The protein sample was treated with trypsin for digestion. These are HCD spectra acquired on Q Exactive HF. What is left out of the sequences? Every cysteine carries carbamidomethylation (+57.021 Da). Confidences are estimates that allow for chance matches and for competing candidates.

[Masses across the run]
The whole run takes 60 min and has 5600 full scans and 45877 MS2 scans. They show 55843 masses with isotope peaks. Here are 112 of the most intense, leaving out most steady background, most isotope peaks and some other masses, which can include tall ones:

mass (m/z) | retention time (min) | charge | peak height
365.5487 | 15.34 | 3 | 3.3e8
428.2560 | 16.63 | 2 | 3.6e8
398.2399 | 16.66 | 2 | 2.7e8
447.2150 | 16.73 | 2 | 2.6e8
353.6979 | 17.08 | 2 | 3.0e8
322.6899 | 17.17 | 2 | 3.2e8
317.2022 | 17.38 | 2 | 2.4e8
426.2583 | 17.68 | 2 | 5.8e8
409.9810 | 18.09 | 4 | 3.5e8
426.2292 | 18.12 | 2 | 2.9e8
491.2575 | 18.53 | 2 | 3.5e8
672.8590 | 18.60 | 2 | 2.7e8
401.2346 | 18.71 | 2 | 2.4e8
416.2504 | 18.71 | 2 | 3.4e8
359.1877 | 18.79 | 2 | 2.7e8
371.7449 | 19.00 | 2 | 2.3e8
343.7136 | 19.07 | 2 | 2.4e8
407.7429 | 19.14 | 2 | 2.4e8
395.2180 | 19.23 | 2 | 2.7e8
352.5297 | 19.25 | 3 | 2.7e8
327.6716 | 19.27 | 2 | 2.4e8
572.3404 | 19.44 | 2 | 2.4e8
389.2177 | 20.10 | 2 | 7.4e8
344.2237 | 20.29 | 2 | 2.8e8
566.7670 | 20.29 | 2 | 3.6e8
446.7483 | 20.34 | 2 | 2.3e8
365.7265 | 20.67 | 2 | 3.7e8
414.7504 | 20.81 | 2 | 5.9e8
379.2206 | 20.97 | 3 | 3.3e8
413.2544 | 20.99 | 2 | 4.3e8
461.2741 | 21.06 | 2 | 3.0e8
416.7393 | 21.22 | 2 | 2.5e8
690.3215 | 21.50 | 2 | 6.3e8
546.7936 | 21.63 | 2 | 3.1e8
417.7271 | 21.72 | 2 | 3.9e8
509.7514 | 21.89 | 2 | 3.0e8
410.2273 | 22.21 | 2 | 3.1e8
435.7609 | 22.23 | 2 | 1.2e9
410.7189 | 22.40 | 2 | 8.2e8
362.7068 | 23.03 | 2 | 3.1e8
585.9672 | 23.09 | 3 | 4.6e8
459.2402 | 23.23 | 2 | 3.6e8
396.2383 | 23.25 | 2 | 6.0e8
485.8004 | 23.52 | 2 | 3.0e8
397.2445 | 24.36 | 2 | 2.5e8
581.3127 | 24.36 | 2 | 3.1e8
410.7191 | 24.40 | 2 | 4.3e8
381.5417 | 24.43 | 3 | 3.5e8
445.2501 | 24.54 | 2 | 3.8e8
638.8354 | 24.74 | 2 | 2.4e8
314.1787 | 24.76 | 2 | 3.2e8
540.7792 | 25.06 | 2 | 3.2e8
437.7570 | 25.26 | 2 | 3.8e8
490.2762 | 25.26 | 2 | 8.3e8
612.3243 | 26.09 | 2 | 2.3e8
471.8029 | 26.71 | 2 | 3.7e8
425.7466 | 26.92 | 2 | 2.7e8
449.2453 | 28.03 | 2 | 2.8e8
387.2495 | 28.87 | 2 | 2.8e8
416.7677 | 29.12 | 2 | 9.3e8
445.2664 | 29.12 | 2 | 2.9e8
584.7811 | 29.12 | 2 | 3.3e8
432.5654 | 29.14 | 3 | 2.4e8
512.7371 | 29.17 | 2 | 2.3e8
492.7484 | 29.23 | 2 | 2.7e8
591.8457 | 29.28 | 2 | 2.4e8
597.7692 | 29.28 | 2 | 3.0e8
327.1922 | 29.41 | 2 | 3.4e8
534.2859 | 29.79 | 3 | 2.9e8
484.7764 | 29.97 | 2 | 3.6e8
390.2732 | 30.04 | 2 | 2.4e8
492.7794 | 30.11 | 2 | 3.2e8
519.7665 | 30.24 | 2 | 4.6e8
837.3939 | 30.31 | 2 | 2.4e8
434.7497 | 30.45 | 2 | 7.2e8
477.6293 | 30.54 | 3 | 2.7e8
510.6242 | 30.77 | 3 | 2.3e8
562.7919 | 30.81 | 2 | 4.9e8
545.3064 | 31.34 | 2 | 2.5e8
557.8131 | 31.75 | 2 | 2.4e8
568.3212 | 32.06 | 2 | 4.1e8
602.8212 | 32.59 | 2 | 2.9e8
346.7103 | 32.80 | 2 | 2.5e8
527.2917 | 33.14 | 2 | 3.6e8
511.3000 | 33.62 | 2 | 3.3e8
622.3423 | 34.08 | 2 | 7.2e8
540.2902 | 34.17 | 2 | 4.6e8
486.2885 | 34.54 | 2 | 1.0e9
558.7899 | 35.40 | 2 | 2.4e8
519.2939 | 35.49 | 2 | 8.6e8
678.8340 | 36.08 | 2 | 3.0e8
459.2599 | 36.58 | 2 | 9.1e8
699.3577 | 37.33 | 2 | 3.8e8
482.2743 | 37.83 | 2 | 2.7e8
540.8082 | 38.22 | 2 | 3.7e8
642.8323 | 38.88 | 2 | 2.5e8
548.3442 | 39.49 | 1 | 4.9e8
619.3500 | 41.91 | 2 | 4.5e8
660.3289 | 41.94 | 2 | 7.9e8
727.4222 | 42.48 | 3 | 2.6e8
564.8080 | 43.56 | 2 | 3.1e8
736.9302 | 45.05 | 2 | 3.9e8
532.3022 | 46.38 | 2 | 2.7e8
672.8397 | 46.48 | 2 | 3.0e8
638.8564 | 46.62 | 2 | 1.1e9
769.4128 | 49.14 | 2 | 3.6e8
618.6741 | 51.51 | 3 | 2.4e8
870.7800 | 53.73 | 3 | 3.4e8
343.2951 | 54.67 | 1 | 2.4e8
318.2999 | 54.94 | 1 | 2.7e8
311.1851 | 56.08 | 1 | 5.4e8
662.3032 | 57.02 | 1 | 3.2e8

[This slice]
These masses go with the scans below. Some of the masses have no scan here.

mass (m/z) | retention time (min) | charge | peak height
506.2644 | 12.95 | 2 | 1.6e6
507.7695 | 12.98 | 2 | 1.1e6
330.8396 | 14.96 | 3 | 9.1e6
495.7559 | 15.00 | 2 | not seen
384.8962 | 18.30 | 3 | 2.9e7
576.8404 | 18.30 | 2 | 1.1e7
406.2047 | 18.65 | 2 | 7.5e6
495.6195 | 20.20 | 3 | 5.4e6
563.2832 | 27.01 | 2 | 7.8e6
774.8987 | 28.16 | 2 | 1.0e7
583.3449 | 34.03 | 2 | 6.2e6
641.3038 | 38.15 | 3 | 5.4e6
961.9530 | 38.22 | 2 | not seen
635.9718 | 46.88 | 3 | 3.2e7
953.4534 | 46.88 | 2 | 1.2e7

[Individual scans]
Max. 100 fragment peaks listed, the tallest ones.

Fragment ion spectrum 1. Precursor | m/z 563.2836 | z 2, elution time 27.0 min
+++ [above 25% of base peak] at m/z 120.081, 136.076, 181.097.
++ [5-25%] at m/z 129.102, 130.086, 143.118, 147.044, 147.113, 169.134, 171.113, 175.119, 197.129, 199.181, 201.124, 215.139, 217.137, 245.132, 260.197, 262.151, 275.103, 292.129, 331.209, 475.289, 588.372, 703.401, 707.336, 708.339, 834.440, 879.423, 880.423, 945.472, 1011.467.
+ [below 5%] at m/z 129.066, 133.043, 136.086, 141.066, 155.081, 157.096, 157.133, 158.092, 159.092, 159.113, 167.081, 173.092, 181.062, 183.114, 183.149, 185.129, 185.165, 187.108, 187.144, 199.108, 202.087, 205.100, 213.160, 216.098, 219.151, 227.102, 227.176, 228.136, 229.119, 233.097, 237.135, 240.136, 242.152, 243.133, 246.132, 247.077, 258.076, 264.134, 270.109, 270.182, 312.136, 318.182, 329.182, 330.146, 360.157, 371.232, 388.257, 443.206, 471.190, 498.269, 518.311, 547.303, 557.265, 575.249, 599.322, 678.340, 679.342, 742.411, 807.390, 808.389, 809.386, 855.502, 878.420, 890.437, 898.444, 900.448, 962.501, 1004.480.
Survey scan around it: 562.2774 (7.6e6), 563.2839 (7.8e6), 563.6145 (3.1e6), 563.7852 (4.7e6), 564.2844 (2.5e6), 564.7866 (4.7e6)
Sequences that fit:
#1 YQMDISQLK, high
Peak labels: 147.113 y1, 260.197 y2, 388.257 y3, 475.289 y4, 588.372 y5, 703.401 y6, 834.440 y7, 962.501 y8, 292.129 b2, 129.102 y1-H2O, 130.086 y1-NH3, 371.232 y3-NH3, 945.472 y8-NH3, 275.103 b2-NH3, 264.134 a2, 329.182 int ISQ, 360.157 int MDI, 136.076 Y immonium

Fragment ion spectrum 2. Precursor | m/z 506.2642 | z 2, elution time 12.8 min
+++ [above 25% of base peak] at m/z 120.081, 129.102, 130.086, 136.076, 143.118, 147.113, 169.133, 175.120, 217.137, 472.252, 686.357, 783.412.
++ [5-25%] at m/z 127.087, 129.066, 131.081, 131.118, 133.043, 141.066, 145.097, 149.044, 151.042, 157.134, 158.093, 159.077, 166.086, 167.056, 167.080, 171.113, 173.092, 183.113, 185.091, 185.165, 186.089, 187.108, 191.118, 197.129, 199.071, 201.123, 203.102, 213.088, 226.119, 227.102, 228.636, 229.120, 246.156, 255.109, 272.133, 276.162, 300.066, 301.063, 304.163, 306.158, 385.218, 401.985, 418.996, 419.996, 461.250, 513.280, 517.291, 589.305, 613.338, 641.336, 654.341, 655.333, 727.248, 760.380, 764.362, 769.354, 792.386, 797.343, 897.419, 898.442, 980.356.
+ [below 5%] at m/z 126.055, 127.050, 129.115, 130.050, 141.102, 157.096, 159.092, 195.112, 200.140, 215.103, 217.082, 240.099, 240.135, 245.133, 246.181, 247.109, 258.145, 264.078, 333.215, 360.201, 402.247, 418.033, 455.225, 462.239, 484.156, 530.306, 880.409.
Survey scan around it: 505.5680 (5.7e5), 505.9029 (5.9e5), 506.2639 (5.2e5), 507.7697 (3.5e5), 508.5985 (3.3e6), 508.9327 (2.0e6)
Sequences that fit:
#1 IDPPQTGQR, high
Peak labels: 175.120 y1, 360.201 y3, 461.250 y4, 589.305 y5, 686.357 y6, 783.412 y7, 898.442 y8, 229.120 b2, 158.093 y1-NH3, 201.123 a2, 129.115 R immonium

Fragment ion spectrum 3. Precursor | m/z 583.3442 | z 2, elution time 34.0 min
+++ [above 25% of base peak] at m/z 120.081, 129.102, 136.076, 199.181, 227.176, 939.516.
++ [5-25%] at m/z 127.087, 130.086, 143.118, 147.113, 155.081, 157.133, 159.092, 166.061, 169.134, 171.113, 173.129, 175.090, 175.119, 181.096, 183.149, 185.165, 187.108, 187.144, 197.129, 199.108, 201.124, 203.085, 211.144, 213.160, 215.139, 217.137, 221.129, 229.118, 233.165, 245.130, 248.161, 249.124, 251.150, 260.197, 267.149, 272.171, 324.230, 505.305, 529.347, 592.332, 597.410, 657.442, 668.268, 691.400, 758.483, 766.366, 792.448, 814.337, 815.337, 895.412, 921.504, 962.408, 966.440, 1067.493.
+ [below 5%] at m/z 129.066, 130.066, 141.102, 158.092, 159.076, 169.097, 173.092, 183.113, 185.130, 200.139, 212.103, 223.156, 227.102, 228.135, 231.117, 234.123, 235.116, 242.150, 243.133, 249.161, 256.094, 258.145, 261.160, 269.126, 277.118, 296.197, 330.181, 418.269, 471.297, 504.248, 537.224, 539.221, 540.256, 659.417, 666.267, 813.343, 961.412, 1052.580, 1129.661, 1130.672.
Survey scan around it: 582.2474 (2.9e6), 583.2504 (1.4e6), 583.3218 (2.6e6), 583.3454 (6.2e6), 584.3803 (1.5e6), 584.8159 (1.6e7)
Sequences that fit:
#1 ILFSVSTGLTK, medium
Peak labels: 147.113 y1, 248.161 y2, 418.269 y4, 792.448 y8, 939.516 y9, 227.176 b2, 129.102 y1-H2O, 130.086 y1-NH3, 921.504 y9-H2O, 199.181 a2, 120.081 F immonium

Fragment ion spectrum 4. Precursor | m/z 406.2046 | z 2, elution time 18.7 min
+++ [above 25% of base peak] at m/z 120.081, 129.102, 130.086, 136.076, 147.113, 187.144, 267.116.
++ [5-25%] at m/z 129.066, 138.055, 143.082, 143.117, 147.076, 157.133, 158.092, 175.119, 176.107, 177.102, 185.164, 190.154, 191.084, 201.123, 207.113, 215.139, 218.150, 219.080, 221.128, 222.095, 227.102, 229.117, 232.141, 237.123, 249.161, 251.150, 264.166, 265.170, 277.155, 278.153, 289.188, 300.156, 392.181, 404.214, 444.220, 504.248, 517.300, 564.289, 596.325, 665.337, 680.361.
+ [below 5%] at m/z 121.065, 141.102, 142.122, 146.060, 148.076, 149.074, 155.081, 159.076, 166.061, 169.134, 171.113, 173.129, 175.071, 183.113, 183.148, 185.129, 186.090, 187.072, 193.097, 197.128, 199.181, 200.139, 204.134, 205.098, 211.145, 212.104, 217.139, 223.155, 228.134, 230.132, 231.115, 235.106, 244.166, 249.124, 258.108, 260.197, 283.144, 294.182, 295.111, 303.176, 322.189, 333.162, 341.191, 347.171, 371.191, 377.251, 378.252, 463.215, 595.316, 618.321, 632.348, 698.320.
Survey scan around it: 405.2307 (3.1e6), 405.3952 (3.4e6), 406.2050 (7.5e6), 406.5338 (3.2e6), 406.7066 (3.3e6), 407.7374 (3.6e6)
Sequences that fit:
#1 MYLDAAK, high
Peak labels: 147.113 y1, 218.150 y2, 289.188 y3, 404.214 y4, 517.300 y5, 680.361 y6, 295.111 b2, 129.102 y1-H2O, 130.086 y1-NH3, 200.139 y2-H2O, 201.123 y2-NH3, 267.116 a2, 258.108 int DAA, 300.156 int LDA, 371.191 int LDAA, 392.181 int YLD, 463.215 int YLDA, 136.076 Y immonium

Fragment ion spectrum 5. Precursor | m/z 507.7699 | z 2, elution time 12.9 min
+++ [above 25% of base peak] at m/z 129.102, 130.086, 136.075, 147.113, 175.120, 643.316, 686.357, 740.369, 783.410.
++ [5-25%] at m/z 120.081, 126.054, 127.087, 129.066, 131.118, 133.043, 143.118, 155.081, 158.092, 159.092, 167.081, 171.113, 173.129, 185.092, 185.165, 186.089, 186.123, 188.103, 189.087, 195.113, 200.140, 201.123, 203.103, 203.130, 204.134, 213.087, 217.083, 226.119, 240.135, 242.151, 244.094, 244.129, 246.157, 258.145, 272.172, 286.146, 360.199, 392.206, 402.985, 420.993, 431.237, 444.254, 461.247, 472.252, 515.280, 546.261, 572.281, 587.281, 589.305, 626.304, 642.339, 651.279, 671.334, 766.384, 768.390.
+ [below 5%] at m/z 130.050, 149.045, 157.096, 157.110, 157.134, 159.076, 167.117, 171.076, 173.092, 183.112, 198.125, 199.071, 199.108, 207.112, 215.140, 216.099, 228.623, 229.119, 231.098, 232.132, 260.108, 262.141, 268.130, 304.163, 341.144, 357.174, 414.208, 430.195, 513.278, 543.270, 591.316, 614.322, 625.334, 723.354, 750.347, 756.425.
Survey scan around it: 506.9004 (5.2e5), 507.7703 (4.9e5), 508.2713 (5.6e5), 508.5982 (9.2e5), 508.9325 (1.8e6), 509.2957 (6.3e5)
Sequences that fit:
#1 IDPPQTGQR with an M+3 precursor, high
Peak labels: 175.120 y1, 360.199 y3, 461.247 y4, 589.305 y5, 686.357 y6, 783.410 y7, 392.206 y7(2+), 229.119 b2, 157.110 y1-H2O, 158.092 y1-NH3, 572.281 y5-NH3, 766.384 y7-NH3, 201.123 a2

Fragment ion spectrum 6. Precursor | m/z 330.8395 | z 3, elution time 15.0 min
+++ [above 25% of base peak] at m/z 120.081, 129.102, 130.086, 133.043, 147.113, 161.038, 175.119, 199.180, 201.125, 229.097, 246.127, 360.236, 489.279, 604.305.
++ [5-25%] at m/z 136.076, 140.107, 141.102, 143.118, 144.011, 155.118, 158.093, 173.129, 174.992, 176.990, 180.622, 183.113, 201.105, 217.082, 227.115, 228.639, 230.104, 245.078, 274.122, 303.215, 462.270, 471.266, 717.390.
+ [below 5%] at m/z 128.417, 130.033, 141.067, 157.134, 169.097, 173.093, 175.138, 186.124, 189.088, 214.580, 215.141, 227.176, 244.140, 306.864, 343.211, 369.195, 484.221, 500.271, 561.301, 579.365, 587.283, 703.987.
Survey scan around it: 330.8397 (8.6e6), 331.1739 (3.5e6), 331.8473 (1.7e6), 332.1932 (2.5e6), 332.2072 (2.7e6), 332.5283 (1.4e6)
Sequences that fit:
#1 CILDEGKR, high
Peak labels: 175.119 y1, 303.215 y2, 360.236 y3, 180.622 y3(2+), 489.279 y4, 604.305 y5, 717.390 y6, 274.122 b2, 158.093 y1-NH3, 343.211 y3-NH3, 471.266 y4-H2O, 587.283 y5-NH3, 369.195 b3-H2O, 484.221 b4-H2O, 133.043 a1, 246.127 a2, 186.124 int GK, 199.180 int IL-CO, 217.082 int DE-CO, 227.176 int IL, 245.078 int DE

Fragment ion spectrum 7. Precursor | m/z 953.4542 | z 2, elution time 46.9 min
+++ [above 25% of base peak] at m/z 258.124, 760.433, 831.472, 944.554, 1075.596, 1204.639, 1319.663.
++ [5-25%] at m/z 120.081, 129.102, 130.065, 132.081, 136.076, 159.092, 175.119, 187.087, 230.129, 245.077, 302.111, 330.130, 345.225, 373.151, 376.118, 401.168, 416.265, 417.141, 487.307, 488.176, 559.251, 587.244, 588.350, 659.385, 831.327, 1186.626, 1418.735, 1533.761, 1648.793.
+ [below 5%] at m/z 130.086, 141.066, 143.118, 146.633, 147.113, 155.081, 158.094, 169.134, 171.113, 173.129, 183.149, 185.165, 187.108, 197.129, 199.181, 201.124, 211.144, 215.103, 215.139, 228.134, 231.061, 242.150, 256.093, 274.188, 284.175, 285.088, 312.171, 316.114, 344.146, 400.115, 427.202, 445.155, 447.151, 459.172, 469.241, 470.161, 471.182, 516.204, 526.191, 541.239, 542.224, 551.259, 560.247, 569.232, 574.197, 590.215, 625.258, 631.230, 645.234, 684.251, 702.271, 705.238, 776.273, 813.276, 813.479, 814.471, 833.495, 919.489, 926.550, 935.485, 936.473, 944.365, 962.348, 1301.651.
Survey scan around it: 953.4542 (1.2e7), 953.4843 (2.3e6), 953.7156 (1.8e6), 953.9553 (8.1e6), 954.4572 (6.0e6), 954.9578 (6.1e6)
Sequences that fit:
#1 AWDDVDEMIATATAAAVR, high
Peak labels: 175.119 y1, 274.188 y2, 345.225 y3, 416.265 y4, 588.350 y6, 659.385 y7, 760.433 y8, 831.472 y9, 944.554 y10, 1075.596 y11, 1204.639 y12, 1319.663 y13, 1418.735 y14, 1533.761 y15, 1648.793 y16, 258.124 b2, 373.151 b3, 488.176 b4, 587.244 b5, 702.271 b6, 831.327 b7, 962.348 b8, 158.094 y1-NH3, 926.550 y10-H2O, 1186.626 y12-H2O, 1301.651 y13-H2O, 569.232 b5-H2O, 230.129 a2, 559.251 a5, 143.118 int AV-CO, 171.113 int AV, 187.108 int DV-CO, 215.103 int DV, 231.061 int DD, 242.150 int AAV, 245.077 int DE, 330.130 int DDV, 344.146 int VDE, 376.118 int DEM, 417.141 int WDD, 445.155 int DDVD, 459.172 int DVDE, 159.092 W immonium

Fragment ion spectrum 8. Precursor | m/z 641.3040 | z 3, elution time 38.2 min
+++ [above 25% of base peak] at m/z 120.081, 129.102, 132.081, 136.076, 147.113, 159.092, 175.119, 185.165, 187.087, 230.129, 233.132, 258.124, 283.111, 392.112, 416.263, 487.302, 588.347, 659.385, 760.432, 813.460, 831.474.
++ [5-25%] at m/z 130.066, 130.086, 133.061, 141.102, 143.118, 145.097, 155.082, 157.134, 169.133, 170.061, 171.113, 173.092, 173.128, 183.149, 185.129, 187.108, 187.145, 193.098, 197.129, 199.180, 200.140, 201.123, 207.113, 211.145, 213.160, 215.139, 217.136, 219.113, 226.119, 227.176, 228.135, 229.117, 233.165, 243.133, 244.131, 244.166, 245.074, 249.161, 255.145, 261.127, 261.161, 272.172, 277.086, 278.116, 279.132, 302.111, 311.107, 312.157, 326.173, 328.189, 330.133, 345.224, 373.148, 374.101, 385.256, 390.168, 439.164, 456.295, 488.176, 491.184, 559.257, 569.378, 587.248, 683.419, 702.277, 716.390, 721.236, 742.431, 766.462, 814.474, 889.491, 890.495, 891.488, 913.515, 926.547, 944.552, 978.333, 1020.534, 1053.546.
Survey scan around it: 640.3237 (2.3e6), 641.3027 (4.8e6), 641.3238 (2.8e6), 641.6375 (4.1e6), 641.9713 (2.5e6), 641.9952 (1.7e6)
Compared with scan 7, the neutral mass is about 16.00 Da heavier. The peaks in common include that scan's y1, y3, y4, y6, y7, y8, y9 and y10.
Sequences that fit:
#1 AWDDVDEM[+15.9949]IATATAAAVR, high
Peak labels: 175.119 y1, 345.224 y3, 416.263 y4, 487.302 y5, 588.347 y6, 659.385 y7, 760.432 y8, 831.474 y9, 944.552 y10, 258.124 b2, 373.148 b3, 488.176 b4, 587.248 b5, 702.277 b6, 742.431 y8-H2O, 813.460 y9-H2O, 926.547 y10-H2O, 230.129 a2, 226.119 int ATA-H2O, 244.131 int ATA, 330.133 int DDV, 374.101 int DEM[+15.9949]-H2O, 390.168 int EM[+15.9949]I, 392.112 int DEM[+15.9949], 491.184 int VDEM[+15.9949], 159.092 W immonium

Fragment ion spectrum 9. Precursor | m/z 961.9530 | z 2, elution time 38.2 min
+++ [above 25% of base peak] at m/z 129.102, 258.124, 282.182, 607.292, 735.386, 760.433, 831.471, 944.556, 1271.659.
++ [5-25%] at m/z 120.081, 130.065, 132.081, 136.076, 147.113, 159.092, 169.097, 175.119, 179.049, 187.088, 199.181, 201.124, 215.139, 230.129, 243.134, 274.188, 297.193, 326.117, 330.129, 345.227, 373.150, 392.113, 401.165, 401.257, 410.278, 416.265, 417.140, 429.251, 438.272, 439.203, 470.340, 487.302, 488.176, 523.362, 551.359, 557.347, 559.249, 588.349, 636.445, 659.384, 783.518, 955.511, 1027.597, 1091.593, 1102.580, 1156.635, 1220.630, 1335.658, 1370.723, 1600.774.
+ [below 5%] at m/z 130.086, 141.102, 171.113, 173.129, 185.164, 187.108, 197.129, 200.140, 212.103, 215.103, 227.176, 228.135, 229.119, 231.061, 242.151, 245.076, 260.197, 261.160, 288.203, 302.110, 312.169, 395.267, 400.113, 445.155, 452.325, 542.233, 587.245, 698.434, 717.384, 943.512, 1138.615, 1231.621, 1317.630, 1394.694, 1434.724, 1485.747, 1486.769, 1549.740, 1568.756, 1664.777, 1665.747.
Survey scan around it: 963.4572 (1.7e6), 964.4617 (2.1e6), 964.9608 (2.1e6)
Sequences that fit:
#1 AWDDVDEM[+15.9949]IATATAAAVR with an M+1 precursor, high
Peak labels: 175.119 y1, 274.188 y2, 345.227 y3, 416.265 y4, 487.302 y5, 588.349 y6, 659.384 y7, 760.433 y8, 831.471 y9, 944.556 y10, 1091.593 y11, 1220.630 y12, 1335.658 y13, 1434.724 y14, 1549.740 y15, 1664.777 y16, 258.124 b2, 373.150 b3, 488.176 b4, 587.245 b5, 1027.597 y11-CH4SO, 1156.635 y12-CH4SO, 1271.659 y13-CH4SO, 1317.630 y13-H2O, 1370.723 y14-CH4SO, 1485.747 y15-CH4SO, 1600.774 y16-CH4SO, 230.129 a2, 559.249 a5, 242.151 int AAV, 330.129 int DDV, 392.113 int DEM[+15.9949], 417.140 int WDD, 445.155 int DDVD, 159.092 W immonium

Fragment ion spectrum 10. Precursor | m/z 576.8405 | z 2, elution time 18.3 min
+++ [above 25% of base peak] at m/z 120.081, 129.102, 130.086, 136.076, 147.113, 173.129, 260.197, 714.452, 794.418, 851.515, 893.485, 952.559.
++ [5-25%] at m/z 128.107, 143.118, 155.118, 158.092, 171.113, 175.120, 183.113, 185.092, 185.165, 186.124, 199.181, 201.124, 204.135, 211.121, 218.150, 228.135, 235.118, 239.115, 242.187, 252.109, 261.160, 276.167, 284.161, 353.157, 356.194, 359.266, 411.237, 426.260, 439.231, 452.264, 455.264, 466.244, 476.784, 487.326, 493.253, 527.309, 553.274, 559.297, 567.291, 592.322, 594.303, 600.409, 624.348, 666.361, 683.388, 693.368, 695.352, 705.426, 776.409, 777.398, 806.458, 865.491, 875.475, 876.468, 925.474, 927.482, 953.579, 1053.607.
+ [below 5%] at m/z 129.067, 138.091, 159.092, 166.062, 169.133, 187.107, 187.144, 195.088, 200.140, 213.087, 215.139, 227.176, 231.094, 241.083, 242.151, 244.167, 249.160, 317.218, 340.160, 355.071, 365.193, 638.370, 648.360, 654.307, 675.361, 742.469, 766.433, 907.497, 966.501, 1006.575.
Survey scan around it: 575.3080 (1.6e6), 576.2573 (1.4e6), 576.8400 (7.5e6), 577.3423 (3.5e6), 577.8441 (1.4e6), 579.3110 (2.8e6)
Sequences that fit:
#1 VTTHNLQVLK, high
Peak labels: 147.113 y1, 260.197 y2, 359.266 y3, 487.326 y4, 600.409 y5, 714.452 y6, 851.515 y7, 426.260 y7(2+), 952.559 y8, 476.784 y8(2+), 1053.607 y9, 527.309 y9(2+), 201.124 b2, 439.231 b4, 553.274 b5, 666.361 b6, 794.418 b7, 893.485 b8, 1006.575 b9, 129.102 y1-H2O, 130.086 y1-NH3, 242.187 y2-H2O, 183.113 b2-H2O, 284.161 b3-H2O, 776.409 b7-H2O, 777.398 b7-NH3, 875.475 b8-H2O, 173.129 a2, 411.237 a4, 865.491 a8, 200.140 int NL-CO, 211.121 int TH-CO, 228.135 int NL, 239.115 int TH, 242.151 int LQ, 252.109 int HN, 340.160 int TTH, 353.157 int THN, 356.194 int NLQ, 365.193 int HNL, 455.264 int NLQV, 466.244 int THNL, 493.253 int HNLQ

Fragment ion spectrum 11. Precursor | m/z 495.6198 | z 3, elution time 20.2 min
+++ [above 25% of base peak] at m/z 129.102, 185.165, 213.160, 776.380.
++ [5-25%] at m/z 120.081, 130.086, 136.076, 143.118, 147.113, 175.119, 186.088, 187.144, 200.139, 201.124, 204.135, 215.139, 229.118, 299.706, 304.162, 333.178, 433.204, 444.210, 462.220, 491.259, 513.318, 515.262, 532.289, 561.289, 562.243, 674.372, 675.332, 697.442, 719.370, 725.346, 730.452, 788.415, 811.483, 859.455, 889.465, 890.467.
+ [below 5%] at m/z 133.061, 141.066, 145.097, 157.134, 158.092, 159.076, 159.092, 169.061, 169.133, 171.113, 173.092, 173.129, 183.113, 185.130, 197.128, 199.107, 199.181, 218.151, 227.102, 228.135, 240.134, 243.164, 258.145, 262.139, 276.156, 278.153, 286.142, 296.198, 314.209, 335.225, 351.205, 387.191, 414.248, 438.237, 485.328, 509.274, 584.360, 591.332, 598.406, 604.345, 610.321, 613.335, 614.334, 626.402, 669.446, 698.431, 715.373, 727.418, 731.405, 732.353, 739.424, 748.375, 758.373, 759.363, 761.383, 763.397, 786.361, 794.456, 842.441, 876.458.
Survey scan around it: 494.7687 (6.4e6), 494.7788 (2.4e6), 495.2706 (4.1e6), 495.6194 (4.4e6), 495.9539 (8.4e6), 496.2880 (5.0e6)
Sequences that fit:
#1 RKEVLANIVEGEK, high
Peak labels: 147.113 y1, 276.156 y2, 333.178 y3, 462.220 y4, 561.289 y5, 674.372 y6, 788.415 y7, 859.455 y8, 414.248 b3, 513.318 b4, 626.402 b5, 697.442 b6, 811.483 b7, 129.102 y1-H2O, 130.086 y1-NH3, 258.145 y2-H2O, 444.210 y4-H2O, 794.456 b7-NH3, 598.406 a5, 669.446 a6
Likely co-fragmented peptide: KAFANPEDTASFGK, 3+, precursor 494.91. Ions: 200.139 b2, 204.135 y2, 351.205 y3, 438.237 y4, 509.274 y5, 532.289 b5, 610.321 y6, 725.346 y7

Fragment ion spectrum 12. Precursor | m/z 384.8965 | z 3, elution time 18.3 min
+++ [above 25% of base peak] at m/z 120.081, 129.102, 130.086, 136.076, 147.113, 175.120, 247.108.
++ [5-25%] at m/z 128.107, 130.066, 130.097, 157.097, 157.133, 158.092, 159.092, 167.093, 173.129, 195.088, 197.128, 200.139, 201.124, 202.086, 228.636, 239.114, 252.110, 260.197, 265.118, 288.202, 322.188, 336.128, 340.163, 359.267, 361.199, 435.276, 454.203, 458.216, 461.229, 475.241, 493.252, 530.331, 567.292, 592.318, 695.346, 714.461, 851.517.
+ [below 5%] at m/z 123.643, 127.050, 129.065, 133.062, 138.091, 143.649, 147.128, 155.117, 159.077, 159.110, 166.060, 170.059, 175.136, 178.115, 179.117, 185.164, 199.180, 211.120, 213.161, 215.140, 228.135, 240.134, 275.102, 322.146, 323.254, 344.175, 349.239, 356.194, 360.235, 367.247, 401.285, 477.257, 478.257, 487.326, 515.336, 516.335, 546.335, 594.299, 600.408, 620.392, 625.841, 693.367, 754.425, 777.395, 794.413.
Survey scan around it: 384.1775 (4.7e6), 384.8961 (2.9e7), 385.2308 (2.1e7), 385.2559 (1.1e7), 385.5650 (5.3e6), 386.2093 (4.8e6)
The same neutral mass as scan 10, in a different charge state and at about the same time. The peaks in common include scan 10's b7, y1, y2, y3, y4, y5, y6 and y7.
Sequences that fit:
#1 VTTHNLQVLK, high
Peak labels: 147.113 y1, 260.197 y2, 359.267 y3, 487.326 y4, 600.408 y5, 714.461 y6, 851.517 y7, 201.124 b2, 794.413 b7, 129.102 y1-H2O, 130.086 y1-NH3, 777.395 b7-NH3, 173.129 a2, 340.163 int TTH, 356.194 int NLQ, 454.203 int TTHN, 493.252 int HNLQ

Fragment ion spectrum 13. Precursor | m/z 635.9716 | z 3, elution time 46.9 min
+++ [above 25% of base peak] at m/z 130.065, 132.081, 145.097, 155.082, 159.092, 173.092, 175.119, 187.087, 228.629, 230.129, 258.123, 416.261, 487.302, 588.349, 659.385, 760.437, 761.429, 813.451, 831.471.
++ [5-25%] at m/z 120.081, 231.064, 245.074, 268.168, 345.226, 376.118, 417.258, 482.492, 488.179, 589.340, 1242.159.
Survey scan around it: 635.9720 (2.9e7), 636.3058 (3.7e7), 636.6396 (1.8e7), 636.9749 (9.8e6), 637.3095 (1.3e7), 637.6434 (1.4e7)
Same neutral mass as scan 7, in a different charge state and at about the same time. The peaks in common include scan 7's b4, y1, y3, y4, y6, y7, y8 and y9.
Sequences that fit:
#1 AWDDVDEMIATATAAAVR, high
Peak labels: 175.119 y1, 345.226 y3, 416.261 y4, 487.302 y5, 588.349 y6, 659.385 y7, 760.437 y8, 831.471 y9, 258.123 b2, 488.179 b4, 813.451 y9-H2O, 230.129 a2, 145.097 int AT-CO, 155.082 int AT-H2O, 173.092 int AT, 231.064 int DD, 376.118 int DEM, 159.092 W immonium

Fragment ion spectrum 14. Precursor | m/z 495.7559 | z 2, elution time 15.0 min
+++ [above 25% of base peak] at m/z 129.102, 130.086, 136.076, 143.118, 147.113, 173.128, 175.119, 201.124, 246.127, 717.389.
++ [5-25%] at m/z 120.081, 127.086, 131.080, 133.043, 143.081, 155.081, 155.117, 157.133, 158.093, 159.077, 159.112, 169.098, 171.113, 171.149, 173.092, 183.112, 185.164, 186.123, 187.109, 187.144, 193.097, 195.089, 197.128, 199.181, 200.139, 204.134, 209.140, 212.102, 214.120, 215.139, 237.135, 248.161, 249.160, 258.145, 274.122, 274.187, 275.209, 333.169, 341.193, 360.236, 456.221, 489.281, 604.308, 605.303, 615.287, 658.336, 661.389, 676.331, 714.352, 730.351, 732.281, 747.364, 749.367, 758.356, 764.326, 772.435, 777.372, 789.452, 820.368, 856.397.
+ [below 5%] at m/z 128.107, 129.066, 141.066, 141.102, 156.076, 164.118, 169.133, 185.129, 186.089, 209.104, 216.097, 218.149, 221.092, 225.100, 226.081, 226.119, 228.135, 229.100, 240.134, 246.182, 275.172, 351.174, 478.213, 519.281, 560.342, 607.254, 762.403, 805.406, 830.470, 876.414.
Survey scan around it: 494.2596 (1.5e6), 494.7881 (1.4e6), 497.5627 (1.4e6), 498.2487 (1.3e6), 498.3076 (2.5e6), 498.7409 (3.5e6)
The same neutral mass as scan 6, at another charge and at about the same time. The peaks in common include that scan's b2, y1, y3, y4, y5 and y6.
Sequences that fit:
#1 CILDEGKR, high
Peak labels: 175.119 y1, 360.236 y3, 489.281 y4, 604.308 y5, 717.389 y6, 830.470 y7, 274.122 b2, 158.093 y1-NH3, 133.043 a1, 246.127 a2

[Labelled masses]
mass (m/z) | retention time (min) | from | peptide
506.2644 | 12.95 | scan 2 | IDPPQTGQR
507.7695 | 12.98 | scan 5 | IDPPQTGQR with an M+3 precursor
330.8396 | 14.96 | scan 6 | CILDEGKR
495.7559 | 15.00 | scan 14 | CILDEGKR
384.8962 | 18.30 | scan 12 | VTTHNLQVLK
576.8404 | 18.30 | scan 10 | VTTHNLQVLK
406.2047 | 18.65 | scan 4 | MYLDAAK
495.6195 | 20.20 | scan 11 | RKEVLANIVEGEK
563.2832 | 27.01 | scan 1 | YQMDISQLK
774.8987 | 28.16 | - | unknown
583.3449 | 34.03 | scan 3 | ILFSVSTGLTK (uncertain)
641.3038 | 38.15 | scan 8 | AWDDVDEM[+15.9949]IATATAAAVR
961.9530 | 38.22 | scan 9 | AWDDVDEM[+15.9949]IATATAAAVR with an M+1 precursor
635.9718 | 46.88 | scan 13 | AWDDVDEMIATATAAAVR
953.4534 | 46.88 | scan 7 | AWDDVDEMIATATAAAVR